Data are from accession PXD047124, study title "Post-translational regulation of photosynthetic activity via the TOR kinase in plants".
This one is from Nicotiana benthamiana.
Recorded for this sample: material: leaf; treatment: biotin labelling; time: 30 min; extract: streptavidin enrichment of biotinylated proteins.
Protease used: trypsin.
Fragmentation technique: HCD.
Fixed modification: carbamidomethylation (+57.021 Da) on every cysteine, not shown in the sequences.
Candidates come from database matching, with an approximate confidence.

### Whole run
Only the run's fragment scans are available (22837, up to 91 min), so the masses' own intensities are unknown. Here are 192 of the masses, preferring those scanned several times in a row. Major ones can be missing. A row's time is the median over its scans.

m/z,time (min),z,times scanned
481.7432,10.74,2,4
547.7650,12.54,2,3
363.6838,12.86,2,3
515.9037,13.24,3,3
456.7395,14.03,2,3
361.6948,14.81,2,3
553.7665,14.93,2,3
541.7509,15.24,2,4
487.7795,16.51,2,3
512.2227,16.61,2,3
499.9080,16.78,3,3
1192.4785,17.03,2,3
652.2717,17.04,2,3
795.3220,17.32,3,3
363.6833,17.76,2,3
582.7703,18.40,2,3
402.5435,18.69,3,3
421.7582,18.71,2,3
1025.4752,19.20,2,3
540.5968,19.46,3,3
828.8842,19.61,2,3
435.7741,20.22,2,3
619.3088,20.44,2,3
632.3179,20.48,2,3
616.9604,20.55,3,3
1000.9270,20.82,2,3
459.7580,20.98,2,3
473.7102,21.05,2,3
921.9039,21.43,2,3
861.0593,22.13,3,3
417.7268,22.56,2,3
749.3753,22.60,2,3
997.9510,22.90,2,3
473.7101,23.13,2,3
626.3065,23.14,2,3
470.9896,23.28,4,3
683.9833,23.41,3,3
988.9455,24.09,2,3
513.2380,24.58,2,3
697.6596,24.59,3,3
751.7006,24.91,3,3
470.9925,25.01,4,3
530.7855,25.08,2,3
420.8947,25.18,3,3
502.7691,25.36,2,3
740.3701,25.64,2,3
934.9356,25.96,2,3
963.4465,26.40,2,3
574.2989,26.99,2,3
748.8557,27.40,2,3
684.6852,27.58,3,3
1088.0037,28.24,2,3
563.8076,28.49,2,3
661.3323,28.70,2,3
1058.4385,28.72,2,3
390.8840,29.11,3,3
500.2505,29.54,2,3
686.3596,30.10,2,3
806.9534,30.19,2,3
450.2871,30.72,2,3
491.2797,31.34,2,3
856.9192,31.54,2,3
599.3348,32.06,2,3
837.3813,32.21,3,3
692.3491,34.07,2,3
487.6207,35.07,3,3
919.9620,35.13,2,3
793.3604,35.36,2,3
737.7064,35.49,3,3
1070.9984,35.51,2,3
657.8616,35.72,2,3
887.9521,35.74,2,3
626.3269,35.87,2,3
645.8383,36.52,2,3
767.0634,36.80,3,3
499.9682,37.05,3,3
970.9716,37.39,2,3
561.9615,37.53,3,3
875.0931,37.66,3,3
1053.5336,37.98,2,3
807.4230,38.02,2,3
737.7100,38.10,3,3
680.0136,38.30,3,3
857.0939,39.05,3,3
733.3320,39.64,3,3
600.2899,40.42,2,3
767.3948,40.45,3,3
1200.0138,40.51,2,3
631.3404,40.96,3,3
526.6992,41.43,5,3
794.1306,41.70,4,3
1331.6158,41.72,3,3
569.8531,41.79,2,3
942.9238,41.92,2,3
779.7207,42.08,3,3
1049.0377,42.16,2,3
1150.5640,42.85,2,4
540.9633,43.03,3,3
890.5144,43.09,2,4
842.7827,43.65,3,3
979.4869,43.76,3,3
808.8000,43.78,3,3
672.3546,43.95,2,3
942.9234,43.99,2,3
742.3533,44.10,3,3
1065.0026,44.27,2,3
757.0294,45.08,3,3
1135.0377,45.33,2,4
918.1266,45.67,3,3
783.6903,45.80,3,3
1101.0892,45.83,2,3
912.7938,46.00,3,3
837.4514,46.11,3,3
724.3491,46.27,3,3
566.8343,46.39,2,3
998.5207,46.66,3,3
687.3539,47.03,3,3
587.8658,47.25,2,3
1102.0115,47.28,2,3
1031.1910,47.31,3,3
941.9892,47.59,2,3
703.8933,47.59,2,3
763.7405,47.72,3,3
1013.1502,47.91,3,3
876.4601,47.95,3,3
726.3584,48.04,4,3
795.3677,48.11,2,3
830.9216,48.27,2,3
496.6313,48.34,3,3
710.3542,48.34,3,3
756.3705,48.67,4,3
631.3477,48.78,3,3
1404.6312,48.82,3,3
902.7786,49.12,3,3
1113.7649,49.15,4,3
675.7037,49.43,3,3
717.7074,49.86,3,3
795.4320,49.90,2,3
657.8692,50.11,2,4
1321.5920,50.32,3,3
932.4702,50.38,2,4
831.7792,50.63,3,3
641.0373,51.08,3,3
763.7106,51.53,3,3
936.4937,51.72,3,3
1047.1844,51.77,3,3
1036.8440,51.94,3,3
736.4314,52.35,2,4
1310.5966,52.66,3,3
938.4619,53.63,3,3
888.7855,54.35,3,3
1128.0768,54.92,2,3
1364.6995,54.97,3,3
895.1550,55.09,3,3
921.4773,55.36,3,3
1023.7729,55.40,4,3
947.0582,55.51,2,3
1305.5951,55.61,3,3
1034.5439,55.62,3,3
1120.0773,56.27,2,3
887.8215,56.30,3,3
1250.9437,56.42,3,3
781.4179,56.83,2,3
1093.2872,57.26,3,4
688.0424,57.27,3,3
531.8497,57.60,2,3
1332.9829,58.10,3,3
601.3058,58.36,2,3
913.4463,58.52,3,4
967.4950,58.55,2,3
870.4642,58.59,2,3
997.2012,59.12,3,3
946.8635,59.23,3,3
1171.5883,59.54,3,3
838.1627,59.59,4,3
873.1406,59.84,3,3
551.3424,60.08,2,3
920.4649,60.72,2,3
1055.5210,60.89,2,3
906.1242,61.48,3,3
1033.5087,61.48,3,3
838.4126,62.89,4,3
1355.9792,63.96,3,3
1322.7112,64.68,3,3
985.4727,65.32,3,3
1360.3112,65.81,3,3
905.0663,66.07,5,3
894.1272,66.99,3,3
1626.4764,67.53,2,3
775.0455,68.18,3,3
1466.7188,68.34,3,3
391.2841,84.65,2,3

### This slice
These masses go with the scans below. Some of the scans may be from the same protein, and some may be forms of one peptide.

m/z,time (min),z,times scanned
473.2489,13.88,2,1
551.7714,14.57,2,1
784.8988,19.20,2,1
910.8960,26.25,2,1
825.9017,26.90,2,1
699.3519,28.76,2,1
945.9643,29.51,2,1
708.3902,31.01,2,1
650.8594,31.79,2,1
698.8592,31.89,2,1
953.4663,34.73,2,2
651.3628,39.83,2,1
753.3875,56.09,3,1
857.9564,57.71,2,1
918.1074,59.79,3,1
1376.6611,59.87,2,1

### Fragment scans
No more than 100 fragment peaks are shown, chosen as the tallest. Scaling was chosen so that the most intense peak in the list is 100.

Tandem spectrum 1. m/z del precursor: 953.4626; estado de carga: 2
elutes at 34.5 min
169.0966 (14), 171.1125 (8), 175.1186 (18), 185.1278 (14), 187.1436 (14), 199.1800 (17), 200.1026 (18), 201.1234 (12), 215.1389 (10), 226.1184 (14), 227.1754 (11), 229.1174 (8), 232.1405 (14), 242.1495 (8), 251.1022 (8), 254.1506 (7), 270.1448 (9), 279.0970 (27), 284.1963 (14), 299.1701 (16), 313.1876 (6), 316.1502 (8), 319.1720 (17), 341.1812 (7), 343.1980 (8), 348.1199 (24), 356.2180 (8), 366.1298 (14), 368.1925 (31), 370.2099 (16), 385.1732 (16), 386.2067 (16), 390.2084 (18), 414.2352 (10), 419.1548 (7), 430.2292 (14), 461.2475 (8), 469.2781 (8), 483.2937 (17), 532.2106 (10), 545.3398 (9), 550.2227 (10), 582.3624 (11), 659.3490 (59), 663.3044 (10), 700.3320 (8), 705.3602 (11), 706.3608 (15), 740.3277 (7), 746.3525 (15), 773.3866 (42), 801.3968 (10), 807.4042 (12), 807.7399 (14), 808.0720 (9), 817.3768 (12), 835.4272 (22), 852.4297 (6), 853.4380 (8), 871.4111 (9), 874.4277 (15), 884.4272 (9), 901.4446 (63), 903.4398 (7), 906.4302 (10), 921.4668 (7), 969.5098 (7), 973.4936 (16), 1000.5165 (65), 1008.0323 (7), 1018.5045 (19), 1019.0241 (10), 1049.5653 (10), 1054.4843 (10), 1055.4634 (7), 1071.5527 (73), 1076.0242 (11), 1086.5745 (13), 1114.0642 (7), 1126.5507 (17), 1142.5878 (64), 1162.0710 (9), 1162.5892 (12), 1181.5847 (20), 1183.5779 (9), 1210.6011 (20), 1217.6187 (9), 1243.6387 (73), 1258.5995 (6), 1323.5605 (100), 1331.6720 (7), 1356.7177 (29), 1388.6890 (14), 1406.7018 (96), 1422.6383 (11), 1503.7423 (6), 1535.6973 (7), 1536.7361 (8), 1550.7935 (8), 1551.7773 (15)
Explained peaks: y1 = 175.12; y12 = 1323.56; y13 = 1422.64; y14 = 1535.70; b2 = 200.10; b3 = 299.17; b4 = 370.21; b5 = 483.29; b6 = 582.36
Assignment: AQVALVPGDAFGDDTCIR at M+1
Posterior probability: 0.60
Alternative assignments: none

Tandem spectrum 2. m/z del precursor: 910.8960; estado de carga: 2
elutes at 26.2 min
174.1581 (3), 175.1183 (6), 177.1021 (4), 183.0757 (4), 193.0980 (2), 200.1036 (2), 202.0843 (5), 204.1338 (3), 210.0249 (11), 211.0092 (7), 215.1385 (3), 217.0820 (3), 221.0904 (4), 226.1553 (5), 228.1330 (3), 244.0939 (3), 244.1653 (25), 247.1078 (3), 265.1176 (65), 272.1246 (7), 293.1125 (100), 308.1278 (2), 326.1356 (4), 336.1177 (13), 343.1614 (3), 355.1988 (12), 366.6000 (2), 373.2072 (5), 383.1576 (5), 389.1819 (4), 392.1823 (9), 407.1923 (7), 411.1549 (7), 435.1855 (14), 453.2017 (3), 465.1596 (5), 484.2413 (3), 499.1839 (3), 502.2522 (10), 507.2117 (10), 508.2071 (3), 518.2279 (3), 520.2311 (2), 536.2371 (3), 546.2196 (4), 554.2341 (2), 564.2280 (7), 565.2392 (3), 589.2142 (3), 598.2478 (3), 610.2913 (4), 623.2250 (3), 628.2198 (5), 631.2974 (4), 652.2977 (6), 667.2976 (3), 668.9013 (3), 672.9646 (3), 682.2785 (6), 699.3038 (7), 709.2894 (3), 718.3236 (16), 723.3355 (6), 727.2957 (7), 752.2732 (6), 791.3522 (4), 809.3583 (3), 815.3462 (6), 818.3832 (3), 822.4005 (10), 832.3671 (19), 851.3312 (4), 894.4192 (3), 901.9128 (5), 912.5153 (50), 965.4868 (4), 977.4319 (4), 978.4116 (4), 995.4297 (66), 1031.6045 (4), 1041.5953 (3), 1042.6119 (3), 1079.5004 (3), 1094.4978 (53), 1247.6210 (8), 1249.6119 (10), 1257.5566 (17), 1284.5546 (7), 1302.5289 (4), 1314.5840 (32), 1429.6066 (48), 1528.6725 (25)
Explained peaks: y2 = 244.17; y3 = 373.21; y4 = 502.25; y5 = 631.30; y6 = 718.32; y7 = 832.37; y8 = 995.43; y9 = 1094.50; y10 = 1257.56; y11 = 1314.58; y12 = 1429.61; y13 = 1528.67; b2 = 293.11; b3 = 392.18; b4 = 507.21; b5 = 564.23; b6 = 727.30; y2-18 = 226.16; y3-18 = 355.20; y4-18 = 484.24; y7-17 = 815.35; y8-17 = 978.41; b5-18 = 546.22; b6-18 = 709.29; a2 = 265.12; a5 = 536.24; internal GY-28 = 193.10; internal SE = 217.08; internal GY = 221.09; internal VDG = 272.12; internal DGY = 336.12; internal VDGY = 435.19
Assignment: YEVDGYVYNSEEEPK
Posterior probability: 0.99
Alternative assignments: none

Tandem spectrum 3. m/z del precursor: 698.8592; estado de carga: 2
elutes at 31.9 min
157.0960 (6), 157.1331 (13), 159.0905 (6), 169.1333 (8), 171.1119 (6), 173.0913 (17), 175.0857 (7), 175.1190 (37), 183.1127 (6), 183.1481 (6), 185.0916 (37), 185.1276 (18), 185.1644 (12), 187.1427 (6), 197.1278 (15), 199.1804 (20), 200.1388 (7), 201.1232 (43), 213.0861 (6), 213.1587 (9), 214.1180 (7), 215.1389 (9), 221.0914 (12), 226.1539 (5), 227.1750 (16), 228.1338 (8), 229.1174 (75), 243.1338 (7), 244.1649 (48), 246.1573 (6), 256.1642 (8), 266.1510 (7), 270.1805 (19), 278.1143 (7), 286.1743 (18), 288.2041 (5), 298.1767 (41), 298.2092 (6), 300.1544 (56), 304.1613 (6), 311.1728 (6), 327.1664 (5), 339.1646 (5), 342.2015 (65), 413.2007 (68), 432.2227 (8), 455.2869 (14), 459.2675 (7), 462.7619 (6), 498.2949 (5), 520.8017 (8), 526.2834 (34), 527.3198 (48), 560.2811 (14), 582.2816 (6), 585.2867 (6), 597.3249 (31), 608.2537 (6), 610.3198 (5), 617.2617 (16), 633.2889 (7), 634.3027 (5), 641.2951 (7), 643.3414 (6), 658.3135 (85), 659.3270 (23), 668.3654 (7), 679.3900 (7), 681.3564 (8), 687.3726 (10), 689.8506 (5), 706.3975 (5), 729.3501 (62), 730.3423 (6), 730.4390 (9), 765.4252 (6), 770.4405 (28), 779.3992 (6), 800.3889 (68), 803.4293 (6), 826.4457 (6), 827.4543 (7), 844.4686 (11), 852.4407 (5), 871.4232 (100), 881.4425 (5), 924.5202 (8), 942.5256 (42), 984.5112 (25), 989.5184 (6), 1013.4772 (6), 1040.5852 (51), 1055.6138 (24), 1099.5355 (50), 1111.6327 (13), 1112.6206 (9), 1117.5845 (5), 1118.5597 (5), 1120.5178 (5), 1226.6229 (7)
Explained peaks: y1 = 175.12; y2 = 304.16; y3 = 432.22; y5 = 658.31; y6 = 729.35; y7 = 800.39; y8 = 871.42; y9 = 984.51; y10 = 1099.54; b2 = 185.09; b3 = 298.18; b4 = 413.20; b5 = 526.28; b6 = 597.32; b7 = 668.37; y5-17 = 641.30; a2 = 157.10; a3 = 270.18; a5 = 498.29; p-18^2 = 689.85; internal AAA = 214.12; internal IAA = 256.16; internal AID = 300.15; internal AAAP = 311.17; internal IDI = 342.20
Assignment: (ac)-AAIDIAAAPEQER
Posterior probability: 0.99
Alternative assignments: none

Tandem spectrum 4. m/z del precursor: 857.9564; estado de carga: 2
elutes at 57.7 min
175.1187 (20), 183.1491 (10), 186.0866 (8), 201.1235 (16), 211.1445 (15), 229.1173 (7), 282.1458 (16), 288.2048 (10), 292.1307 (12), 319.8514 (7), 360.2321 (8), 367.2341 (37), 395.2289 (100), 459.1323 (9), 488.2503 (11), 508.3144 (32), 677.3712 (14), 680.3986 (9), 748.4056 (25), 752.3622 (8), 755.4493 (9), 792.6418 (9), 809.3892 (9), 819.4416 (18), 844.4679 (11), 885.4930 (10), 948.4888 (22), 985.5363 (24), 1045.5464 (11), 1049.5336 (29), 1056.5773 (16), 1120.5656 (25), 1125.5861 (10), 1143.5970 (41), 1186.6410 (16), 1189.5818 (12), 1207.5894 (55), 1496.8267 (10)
Explained peaks: y1 = 175.12; y2 = 288.20; y5 = 677.37; y6 = 748.41; y7 = 819.44; y8 = 948.49; y9 = 1049.53; y10 = 1120.57; y11 = 1207.59; b3 = 282.15; b4 = 395.23; b5 = 508.31; y9-64 = 985.54; y10-64 = 1056.58; y11-64 = 1143.60; y11-18 = 1189.58; a4 = 367.23; internal LS = 201.12
Assignment: (pyro)-QAVLLSATEAAEM(ox)ILR
Posterior probability: 0.99
Alternative assignments: none

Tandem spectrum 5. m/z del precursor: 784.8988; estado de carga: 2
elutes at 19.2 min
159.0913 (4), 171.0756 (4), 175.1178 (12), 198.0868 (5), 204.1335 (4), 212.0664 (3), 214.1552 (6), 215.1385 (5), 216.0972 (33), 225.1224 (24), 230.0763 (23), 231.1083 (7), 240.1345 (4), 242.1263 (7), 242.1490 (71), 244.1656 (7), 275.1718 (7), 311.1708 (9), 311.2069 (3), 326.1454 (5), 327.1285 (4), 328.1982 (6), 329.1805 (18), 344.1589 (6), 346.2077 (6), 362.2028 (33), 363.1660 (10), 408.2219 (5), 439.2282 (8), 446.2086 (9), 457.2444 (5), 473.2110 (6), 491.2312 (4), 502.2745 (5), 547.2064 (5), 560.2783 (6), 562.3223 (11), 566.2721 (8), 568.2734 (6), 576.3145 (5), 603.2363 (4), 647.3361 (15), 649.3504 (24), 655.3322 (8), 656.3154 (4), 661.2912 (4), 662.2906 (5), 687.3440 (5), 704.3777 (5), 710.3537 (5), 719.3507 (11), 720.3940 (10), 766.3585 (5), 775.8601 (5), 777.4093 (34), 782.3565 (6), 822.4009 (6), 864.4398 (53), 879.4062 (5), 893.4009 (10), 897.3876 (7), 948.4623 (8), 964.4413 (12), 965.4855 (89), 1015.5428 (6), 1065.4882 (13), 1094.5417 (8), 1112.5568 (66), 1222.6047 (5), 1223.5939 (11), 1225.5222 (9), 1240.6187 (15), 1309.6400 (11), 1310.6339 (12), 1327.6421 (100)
Explained peaks: y2 = 275.17; y3 = 362.20; y5 = 562.32; y6 = 649.35; y7 = 720.39; y8 = 777.41; y9 = 864.44; y10 = 965.49; y11 = 1112.56; y12 = 1240.62; y13 = 1327.64; b2 = 242.15; b3 = 329.18; b4 = 457.24; y10-17 = 948.46; y11-18 = 1094.54; y12-18 = 1222.60; y12-17 = 1223.59; y13-18 = 1309.64; y13-17 = 1310.63; y13-18^2 = 655.33; y14-18^2 = 719.35; b2-17 = 225.12; b3-18 = 311.17; b4-18 = 439.23; b6-18 = 687.34; a2 = 214.16; internal QS-18 = 198.09; internal QS = 216.10; internal QSQ-18 = 326.15; internal QSQ = 344.16; internal SQF = 363.17
Assignment: IQSQFTSGASSISQK
Posterior probability: 0.99
Alternative assignments: none

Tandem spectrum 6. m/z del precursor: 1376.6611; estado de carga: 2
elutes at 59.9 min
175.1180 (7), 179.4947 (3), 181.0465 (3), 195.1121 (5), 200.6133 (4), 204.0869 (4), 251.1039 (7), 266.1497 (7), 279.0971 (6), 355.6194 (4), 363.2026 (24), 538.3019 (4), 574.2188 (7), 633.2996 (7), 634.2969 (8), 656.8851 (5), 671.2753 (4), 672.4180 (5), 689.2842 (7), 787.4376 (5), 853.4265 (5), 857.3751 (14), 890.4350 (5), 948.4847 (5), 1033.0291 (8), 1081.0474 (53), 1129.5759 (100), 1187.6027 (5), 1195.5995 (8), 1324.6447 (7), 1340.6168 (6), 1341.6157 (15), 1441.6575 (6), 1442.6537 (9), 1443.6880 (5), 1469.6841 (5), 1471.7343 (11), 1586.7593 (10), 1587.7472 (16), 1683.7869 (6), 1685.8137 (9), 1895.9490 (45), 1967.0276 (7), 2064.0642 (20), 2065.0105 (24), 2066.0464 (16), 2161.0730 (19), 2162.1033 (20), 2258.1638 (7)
Explained peaks: y1 = 175.12; y4 = 538.30; y9 = 1195.60; y10 = 1324.64; y11 = 1471.73; y12 = 1586.76; y13 = 1685.81; y15 = 1895.95; y15^2 = 948.48; y16 = 1967.03; y17 = 2064.06; y18 = 2161.07; y18^2 = 1081.05; y19 = 2258.16; y19^2 = 1129.58; b2 = 279.10; b6 = 689.28; b8 = 857.38; b5-18 = 574.22; b6-18 = 671.28; a2 = 251.10; internal PP = 195.11; internal PPA = 266.15; internal PPPA = 363.20
Assignment: DYTDPPPAPLVDFEELTQWSLYR
Posterior probability: 0.99
Alternative assignments: none

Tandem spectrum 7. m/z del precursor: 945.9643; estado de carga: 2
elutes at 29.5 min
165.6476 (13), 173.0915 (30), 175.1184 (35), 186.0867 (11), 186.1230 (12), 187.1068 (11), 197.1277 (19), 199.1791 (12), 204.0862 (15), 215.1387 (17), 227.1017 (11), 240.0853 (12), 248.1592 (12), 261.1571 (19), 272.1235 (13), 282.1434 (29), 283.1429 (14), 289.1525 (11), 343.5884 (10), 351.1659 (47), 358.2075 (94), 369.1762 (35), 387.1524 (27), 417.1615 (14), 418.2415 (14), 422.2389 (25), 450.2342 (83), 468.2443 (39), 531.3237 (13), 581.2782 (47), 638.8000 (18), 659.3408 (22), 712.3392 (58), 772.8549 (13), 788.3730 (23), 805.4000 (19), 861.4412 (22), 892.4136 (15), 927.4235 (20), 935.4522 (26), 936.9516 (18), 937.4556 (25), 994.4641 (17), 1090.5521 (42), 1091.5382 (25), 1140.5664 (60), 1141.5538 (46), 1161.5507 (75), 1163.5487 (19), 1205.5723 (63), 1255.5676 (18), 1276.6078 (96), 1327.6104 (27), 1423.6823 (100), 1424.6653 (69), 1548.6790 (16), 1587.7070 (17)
Explained peaks: y1 = 175.12; y3 = 418.24; y4 = 531.32; y7 = 861.44; y9 = 1090.55; y10 = 1205.57; y11 = 1276.61; y11^2 = 638.80; y12 = 1423.68; y12^2 = 712.34; y14^2 = 805.40; b3 = 282.14; b4 = 369.18; b5 = 468.24; b4-18 = 351.17; b5-18 = 450.23; p-18^2 = 936.95; p-17^2 = 937.46; internal VS = 187.11
Assignment: (pyro)-QAVSVFADTQSNEIKDR
Posterior probability: 0.99
Alternative assignments: none

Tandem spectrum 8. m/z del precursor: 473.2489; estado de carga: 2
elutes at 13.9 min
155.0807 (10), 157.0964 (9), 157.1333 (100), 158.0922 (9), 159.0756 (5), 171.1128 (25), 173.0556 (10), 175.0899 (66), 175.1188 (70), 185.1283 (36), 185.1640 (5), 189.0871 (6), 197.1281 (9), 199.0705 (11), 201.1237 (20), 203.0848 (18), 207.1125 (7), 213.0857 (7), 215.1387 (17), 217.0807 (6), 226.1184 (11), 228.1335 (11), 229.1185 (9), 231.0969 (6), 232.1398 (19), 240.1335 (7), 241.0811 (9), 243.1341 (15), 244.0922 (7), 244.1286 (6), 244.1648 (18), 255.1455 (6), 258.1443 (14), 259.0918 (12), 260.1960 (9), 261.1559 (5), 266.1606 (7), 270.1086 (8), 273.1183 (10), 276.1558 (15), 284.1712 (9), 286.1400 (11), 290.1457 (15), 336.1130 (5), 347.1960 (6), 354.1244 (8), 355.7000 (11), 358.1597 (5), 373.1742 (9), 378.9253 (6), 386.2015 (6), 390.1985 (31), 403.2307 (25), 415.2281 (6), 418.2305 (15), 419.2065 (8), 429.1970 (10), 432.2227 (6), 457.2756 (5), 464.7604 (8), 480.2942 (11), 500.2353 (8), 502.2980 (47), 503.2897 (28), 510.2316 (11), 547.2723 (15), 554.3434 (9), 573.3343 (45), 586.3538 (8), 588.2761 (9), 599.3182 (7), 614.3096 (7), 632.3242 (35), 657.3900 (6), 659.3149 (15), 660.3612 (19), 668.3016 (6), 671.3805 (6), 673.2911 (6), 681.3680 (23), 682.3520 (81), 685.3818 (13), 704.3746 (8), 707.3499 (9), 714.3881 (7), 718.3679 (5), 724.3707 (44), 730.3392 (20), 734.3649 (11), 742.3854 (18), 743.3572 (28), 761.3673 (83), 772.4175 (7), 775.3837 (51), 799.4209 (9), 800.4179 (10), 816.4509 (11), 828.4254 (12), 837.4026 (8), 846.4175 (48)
Explained peaks: y2 = 276.16; y3 = 347.20; y4 = 418.23; y5 = 547.27; y6 = 660.36; y7 = 775.38; y8 = 846.42; b2 = 171.11; b3 = 286.14; a3 = 258.14
Assignment: VADLEAAEK
Posterior probability: 0.90
Alternative assignments: none

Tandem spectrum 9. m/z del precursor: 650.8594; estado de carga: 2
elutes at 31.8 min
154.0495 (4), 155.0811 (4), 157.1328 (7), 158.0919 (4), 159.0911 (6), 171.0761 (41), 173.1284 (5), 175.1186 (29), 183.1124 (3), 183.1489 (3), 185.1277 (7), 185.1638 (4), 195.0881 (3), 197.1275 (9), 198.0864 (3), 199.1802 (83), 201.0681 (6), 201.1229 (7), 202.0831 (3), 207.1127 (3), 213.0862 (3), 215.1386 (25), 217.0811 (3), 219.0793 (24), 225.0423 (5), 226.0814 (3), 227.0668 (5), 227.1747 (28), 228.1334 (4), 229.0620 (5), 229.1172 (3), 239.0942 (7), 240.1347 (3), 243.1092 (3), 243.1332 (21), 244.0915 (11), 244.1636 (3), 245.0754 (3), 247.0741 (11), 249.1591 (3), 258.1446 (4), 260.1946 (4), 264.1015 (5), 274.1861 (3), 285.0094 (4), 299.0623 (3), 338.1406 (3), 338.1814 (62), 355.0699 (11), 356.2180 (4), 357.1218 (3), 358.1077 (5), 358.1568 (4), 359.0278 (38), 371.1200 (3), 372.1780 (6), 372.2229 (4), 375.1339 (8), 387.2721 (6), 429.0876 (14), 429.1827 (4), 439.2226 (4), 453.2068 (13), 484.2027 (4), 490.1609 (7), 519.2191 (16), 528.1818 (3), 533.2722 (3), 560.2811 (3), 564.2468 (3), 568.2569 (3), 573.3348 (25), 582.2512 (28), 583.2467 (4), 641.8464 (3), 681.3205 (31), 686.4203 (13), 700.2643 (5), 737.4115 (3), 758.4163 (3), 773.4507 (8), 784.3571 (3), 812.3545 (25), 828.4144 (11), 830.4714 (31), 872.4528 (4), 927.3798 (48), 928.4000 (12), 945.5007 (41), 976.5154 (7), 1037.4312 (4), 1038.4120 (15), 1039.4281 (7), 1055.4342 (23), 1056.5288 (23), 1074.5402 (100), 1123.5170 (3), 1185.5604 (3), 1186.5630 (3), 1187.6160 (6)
Explained peaks: y1 = 175.12; y2 = 274.19; y3 = 387.27; y5 = 573.33; y6 = 686.42; y7 = 773.45; y8 = 830.47; y9 = 945.50; y10 = 1074.54; y11 = 1187.62; b2 = 227.17; b3 = 356.22; y1-17 = 158.09; y10-18 = 1056.53; a2 = 199.18; p-18^2 = 641.85; internal GSL-18 = 240.13; internal GSL = 258.14
Assignment: LIEDGSLGELVR
Posterior probability: 0.99
Alternative assignments: none
Probably co-isolated: LEEVFLEYEK (2+), giving b2 = 243.13; b3 = 372.18; y4 = 568.26; y6 = 828.41; y9 = 1185.56

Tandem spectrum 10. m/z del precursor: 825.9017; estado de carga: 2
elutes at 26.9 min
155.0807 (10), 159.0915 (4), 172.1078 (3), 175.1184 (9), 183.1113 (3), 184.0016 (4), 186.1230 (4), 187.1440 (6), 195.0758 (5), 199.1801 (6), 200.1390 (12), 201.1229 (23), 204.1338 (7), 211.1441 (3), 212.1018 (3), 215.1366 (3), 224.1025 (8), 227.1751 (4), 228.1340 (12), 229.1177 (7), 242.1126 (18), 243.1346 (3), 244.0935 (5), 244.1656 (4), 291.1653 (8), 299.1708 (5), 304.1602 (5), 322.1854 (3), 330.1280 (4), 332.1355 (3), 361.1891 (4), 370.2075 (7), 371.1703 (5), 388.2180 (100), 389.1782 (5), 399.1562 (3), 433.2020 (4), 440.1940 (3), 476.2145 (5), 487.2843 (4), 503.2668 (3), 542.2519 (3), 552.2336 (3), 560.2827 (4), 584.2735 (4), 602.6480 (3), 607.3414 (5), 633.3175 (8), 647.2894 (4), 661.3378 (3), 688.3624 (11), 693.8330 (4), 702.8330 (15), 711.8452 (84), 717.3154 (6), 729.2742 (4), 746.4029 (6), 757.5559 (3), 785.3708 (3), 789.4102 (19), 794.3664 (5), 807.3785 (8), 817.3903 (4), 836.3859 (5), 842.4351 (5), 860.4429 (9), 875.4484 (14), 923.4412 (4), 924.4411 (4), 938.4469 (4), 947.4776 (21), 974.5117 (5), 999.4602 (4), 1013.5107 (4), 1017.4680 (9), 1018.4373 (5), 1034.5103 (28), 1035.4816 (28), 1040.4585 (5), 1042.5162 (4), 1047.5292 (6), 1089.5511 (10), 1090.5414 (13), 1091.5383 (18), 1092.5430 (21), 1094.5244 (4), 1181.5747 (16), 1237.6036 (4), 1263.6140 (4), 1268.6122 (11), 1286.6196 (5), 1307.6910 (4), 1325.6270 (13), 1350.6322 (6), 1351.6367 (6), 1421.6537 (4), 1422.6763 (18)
Explained peaks: y2 = 204.13; y3 = 291.17; y4 = 388.22; y5 = 487.28; y7 = 688.36; y8 = 789.41; y9 = 860.44; y10 = 947.48; y11 = 1034.51; y12 = 1181.57; y13 = 1268.61; y14 = 1325.63; y15 = 1422.68; y15^2 = 711.85; b2 = 229.12; y2-18 = 186.12; y4-18 = 370.21; y9-18 = 842.44; y15-18^2 = 702.83; a2 = 201.12; p-17^2 = 817.39; internal PG = 155.08; internal LP = 211.14; internal PGS-18 = 224.10; internal PGS = 242.11; internal PGSF = 389.18; internal PGSFS = 476.21
Assignment: DLPGSFSSATSNVPSGK
Posterior probability: 0.99
Alternative assignments: none

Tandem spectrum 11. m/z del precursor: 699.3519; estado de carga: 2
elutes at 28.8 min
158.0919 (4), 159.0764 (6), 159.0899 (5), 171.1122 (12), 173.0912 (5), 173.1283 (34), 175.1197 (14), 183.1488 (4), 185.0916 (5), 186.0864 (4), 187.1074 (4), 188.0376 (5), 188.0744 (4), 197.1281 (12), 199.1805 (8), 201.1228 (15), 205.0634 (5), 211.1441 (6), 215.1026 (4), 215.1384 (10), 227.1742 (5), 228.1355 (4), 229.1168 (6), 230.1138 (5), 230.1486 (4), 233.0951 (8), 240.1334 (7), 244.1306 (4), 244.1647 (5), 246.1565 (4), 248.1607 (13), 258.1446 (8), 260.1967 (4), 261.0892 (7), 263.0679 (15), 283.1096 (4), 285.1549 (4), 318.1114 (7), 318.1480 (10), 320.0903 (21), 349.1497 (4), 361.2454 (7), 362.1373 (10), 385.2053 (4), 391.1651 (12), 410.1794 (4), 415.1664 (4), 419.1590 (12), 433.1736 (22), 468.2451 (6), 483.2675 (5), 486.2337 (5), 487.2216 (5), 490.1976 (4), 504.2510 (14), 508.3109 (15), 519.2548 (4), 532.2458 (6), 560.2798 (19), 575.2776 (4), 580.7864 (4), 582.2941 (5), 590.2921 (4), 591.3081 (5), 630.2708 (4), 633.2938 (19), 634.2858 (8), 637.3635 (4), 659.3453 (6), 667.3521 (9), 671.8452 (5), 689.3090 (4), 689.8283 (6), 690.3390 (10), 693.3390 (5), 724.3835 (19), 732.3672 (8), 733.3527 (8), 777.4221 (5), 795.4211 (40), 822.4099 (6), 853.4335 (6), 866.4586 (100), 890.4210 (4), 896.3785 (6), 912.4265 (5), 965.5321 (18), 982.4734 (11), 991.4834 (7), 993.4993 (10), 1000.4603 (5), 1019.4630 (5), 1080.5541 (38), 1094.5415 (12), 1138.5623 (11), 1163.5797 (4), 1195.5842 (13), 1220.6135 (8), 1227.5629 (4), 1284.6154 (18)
Explained peaks: y2 = 248.16; y3 = 361.25; y4 = 508.31; y6 = 724.38; y7 = 795.42; y8 = 866.46; y9 = 965.53; y9^2 = 483.27; y10 = 1080.55; y12 = 1284.62; b2 = 171.11; b3 = 318.15; b4 = 433.17; b5 = 532.25; y2-18 = 230.15; y7-18 = 777.42; y12-64 = 1220.61; b4-18 = 415.17; b5-64 = 468.25; a5 = 504.25; p-64^2 = 667.35; p-18^2 = 690.34; internal AAS = 230.11; internal GM(ox)D = 320.09; internal M(ox)DV = 362.14; internal GM(ox)DV = 419.16
Assignment: IGM(ox)DVAASEFLTK
Posterior probability: 0.99
Alternative assignments: none

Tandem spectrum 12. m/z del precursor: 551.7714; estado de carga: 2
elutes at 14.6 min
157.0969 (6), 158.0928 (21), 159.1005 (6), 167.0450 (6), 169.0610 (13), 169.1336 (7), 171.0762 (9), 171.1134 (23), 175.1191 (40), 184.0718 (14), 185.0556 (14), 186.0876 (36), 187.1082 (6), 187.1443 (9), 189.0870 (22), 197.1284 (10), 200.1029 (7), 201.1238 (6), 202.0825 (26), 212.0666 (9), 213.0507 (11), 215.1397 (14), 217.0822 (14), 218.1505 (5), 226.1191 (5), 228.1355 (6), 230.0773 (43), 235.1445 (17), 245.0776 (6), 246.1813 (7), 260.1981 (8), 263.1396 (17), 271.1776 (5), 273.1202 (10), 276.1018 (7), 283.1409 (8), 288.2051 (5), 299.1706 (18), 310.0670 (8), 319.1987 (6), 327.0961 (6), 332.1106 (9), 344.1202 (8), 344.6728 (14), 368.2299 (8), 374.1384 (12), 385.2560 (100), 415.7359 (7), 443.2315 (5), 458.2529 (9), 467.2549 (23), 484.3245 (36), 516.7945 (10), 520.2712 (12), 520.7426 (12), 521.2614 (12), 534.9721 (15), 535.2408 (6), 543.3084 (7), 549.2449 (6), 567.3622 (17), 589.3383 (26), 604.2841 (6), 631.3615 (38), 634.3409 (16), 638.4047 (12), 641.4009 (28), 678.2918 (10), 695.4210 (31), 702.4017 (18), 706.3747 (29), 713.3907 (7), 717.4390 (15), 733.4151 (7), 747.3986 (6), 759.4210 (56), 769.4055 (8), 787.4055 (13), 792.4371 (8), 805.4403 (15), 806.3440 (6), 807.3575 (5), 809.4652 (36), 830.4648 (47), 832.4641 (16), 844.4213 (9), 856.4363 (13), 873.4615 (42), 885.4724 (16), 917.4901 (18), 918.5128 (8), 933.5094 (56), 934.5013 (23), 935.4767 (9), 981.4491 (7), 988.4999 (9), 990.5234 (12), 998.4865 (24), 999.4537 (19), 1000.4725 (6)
Explained peaks: y1 = 175.12; y2 = 288.21; y3 = 385.26; y4 = 484.32; y5 = 631.36; y6 = 702.40; y7 = 759.42; y8 = 873.46; b2 = 230.08; b3 = 344.12; y1-17 = 158.09; y2-17 = 271.18; y3-17 = 368.23; y5-64 = 567.36; y7-64 = 695.42; y8-64 = 809.47; y8-17 = 856.44; b2-18 = 212.07; b2-17 = 213.05; b3-17 = 327.10; a2 = 202.08; internal GAM(ox) = 276.10
Assignment: NDNGAM(ox)VPIR
Posterior probability: 0.50
Alternative assignments: NDNGAM(ox)VPLR - 0.50
I/L variants: identical fragment masses.
Probably co-isolated: LGQVSVSNATK (2+), giving b2 = 171.11; b3 = 299.17; y3 = 319.20; y5 = 520.27; y7 = 706.37; y8 = 805.44; y10 = 990.52

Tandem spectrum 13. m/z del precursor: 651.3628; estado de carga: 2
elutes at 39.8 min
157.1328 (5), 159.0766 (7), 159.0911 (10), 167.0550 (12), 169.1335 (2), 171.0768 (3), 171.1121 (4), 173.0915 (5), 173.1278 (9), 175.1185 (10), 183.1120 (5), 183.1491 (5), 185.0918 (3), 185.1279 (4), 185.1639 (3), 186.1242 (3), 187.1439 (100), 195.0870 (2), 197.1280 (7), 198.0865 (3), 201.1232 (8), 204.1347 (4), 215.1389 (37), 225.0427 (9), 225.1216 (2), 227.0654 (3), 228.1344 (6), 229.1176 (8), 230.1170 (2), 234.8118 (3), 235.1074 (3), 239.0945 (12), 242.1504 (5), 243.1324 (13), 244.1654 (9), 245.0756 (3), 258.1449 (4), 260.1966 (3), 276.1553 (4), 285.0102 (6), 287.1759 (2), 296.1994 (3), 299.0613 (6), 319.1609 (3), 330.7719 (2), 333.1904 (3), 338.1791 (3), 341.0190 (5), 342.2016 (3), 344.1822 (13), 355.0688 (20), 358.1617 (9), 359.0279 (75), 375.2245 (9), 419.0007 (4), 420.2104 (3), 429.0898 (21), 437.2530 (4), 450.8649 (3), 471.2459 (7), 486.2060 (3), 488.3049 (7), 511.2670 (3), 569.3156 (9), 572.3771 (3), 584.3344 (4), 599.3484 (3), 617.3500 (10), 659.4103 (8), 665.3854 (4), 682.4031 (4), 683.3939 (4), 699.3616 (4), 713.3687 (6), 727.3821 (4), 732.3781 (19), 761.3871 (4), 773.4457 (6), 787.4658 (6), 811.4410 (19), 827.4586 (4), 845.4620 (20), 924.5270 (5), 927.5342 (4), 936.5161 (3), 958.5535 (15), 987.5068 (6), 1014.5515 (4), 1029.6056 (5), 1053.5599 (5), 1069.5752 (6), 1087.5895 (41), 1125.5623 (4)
Explained peaks: y2 = 276.16; y3 = 375.22; y4 = 488.30; y5 = 617.35; y6 = 732.38; y7 = 845.46; y8 = 958.55; y9 = 1087.59; b2 = 215.14; b3 = 344.18; y2-18 = 258.14; y7-18 = 827.46; y9-18 = 1069.58; b2-18 = 197.13; a2 = 187.14; internal LLD = 342.20; internal LDE = 358.16; internal ELLD = 471.25
Assignment: TIELLDELVEK
Posterior probability: 0.99
Alternative assignments: none

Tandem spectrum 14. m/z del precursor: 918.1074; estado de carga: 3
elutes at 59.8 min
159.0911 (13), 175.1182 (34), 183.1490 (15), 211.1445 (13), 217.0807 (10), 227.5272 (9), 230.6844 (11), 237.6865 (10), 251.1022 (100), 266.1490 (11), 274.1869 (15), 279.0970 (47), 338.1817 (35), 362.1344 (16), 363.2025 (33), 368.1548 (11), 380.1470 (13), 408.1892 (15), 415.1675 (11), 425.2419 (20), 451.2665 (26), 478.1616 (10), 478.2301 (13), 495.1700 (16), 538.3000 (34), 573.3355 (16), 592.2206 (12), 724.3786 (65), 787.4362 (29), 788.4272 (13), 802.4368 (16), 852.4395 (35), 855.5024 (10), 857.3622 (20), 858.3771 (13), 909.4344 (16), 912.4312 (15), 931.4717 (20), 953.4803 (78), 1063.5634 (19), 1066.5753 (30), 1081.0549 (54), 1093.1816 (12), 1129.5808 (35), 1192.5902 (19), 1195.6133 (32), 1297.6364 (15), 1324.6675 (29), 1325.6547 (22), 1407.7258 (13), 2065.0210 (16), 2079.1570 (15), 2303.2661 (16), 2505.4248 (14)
Same neutral mass as scan 6, at another charge and at about the same time. Recurring here: scan 6's b2, b8, y1, y4, y9, y10, y18^2 and y19^2.
Explained peaks: y1 = 175.12; y2 = 338.18; y3 = 451.27; y4 = 538.30; y5 = 724.38; y6 = 852.44; y7 = 953.48; y8 = 1066.58; y9 = 1195.61; y10 = 1324.67; y18^2 = 1081.05; y19^2 = 1129.58; b2 = 279.10; b3 = 380.15; b4 = 495.17; b5 = 592.22; b8 = 857.36; b3-18 = 362.13; a2 = 251.10; p-17^3 = 912.43; internal PL-28 = 183.15; internal PL = 211.14; internal TD = 217.08; internal PPA = 266.15; internal PPPA = 363.20; internal PLVD = 425.24; imm W = 159.09
Assignment: DYTDPPPAPLVDFEELTQWSLYR
Posterior probability: 0.99
Alternative assignments: none

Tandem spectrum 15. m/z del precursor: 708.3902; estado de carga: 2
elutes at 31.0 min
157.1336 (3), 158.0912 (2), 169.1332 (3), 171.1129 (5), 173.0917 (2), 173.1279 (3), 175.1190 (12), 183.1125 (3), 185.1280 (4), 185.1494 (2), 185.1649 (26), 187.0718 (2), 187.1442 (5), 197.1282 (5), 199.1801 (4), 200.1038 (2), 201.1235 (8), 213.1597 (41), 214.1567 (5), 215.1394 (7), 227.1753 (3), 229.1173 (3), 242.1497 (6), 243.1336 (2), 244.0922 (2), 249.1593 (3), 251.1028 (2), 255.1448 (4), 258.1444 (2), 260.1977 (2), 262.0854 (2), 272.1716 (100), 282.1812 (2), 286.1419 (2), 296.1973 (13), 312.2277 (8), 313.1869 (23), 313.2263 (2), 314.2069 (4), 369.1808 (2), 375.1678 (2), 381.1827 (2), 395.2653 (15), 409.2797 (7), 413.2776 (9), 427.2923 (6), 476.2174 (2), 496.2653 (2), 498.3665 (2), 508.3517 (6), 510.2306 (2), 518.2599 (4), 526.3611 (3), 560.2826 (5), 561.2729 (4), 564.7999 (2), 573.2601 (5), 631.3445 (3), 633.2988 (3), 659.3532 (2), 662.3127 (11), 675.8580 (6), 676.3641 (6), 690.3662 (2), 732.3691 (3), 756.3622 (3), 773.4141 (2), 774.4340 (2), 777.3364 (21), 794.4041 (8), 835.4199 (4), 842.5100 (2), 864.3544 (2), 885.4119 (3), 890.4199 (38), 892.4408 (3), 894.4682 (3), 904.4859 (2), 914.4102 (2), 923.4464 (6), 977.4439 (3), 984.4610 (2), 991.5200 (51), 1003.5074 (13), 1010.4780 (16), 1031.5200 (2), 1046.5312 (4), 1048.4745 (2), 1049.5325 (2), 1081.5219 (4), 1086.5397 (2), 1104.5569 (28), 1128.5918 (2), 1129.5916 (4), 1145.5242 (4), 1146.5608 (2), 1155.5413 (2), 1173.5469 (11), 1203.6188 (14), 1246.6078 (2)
Explained peaks: y1 = 175.12; y2 = 272.17; y6 = 662.31; y7 = 777.34; y8 = 890.42; y9 = 1003.51; y10 = 1104.56; y11 = 1203.62; b2 = 213.16; b3 = 312.23; b4 = 413.28; b5 = 526.36; y1-17 = 158.09; y2-17 = 255.14; y10-18 = 1086.54; b4-18 = 395.27; b5-18 = 508.35; a2 = 185.16; a5 = 498.37; internal VT-28 = 173.13; internal VT-18 = 183.11; internal TI-28 = 187.14; internal TI-18 = 197.13; internal IL-28 = 199.18; internal VT = 201.12; internal TI = 215.14; internal IL = 227.18; internal LD = 229.12; internal LVT-18 = 296.20; internal LVT = 314.21; internal LVTI = 427.29
Assignment: VLVTILDTSSDPR
Posterior probability: 0.75
Alternative assignments: none

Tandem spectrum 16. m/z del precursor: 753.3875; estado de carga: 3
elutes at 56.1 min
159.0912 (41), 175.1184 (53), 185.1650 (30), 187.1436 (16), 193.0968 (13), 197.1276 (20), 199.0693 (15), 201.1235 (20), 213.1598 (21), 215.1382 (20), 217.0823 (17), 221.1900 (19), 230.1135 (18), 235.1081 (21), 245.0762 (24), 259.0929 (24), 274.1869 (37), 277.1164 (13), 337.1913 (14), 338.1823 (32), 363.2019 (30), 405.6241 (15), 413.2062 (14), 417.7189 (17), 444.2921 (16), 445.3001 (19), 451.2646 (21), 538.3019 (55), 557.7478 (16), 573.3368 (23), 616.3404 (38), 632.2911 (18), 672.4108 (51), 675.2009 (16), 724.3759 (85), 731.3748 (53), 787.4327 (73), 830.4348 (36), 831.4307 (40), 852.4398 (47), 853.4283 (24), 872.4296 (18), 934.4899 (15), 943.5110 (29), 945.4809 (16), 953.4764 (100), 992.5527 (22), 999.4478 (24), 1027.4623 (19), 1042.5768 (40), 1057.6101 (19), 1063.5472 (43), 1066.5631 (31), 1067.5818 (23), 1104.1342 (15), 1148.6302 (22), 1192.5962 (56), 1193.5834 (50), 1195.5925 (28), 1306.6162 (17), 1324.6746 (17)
Relative to scan 14, the neutral mass is about 494.16 Da lighter. Recurring here: that scan's y3, y4, y5, y6, y7, y8, y9 and y10. Moved by the same mass: scan 14's b8 to 363.20 (b4 here).
Explained peaks: y1 = 175.12; y2 = 338.18; y3 = 451.26; y4 = 538.30; y5 = 724.38; y6 = 852.44; y7 = 953.48; y8 = 1066.56; y9 = 1195.59; y10 = 1324.67; b4 = 363.20; b6 = 573.34; b7 = 672.41; b8 = 787.43; b9 = 934.49; b10 = 1063.55; b11 = 1192.60; y6-18^2 = 417.72; internal LV-28 = 185.17; internal LT-28 = 187.14; internal LT-18 = 197.13; internal SL = 201.12; internal LV = 213.16; internal LT = 215.14; internal TQ = 230.11; internal EE = 259.09; internal FE = 277.12; imm W = 159.09
Assignment: PPPAPLVDFEELTQWSLYR
Posterior probability: 0.99
Alternative assignments: none

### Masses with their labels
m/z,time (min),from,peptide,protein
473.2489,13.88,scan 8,VADLEAAEK,T-complex protein 1 subunit beta (A0A1U7VB79)
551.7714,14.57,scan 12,NDNGAM(ox)VPIR (I or L uncertain),SAMS1 (or a close relative)
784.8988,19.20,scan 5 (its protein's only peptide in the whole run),IQSQFTSGASSISQK,Bifunctional aspartate aminotransferase and glutamate/aspartate-prephenate aminotransferase (A0A1U7WPG8) (rests on one peptide)
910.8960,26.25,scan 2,YEVDGYVYNSEEEPK,Oxysterol-binding protein-related protein 3A (A0A1U7WQY6)
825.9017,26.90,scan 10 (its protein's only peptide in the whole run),DLPGSFSSATSNVPSGK,Vesicle transport protein (A0A1U7YGV2) (rests on one peptide)
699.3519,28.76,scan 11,IGM(ox)DVAASEFLTK,phosphopyruvate hydratase (A0A1U7VAR1)
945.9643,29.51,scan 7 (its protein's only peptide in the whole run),(pyro)-QAVSVFADTQSNEIKDR,Beta-adaptin-like protein (A0A1U7XFI1) (rests on one peptide)
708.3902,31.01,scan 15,VLVTILDTSSDPR (uncertain),-
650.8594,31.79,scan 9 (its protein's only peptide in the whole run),LIEDGSLGELVR,Xylose isomerase (A0A1U7YSL8) (rests on one peptide)
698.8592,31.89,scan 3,(ac)-AAIDIAAAPEQER,phosphoethanolamine N-methyltransferase (A0A1U7X5R2)
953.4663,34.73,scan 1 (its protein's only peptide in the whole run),AQVALVPGDAFGDDTCIR at M+1 (uncertain),"Bifunctional aspartate aminotransferase and glutamate/aspartate-prephenate aminotransferase (A0A1U7WPG8), if the peptide is right (rests on one peptide)"
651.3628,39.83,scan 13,TIELLDELVEK,CCT-theta (A0A1U7XZX0)
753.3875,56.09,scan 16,PPPAPLVDFEELTQWSLYR,Aquaporin PIP2-4 (A0A1U7WNQ1)
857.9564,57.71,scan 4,(pyro)-QAVLLSATEAAEM(ox)ILR,T-complex protein 1 subunit beta (A0A1U7VB79)
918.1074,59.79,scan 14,DYTDPPPAPLVDFEELTQWSLYR,Aquaporin PIP2-4 (A0A1U7WNQ1)
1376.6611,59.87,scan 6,DYTDPPPAPLVDFEELTQWSLYR,Aquaporin PIP2-4 (A0A1U7WNQ1)

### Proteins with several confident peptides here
- Scans 4 and 8: 2 peptides of T-complex protein 1 subunit beta (LOC104215505, A0A1U7VB79, Nicotiana sylvestris). These scans cover residues 259-267 and 496-511 of its 526 residues.
- Scans 6, 14 and 16: 2 peptides of Aquaporin PIP2-4 (LOC104229290, A0A1U7WNQ1, Nicotiana sylvestris). These scans cover residues 19-41 of its 287 residues.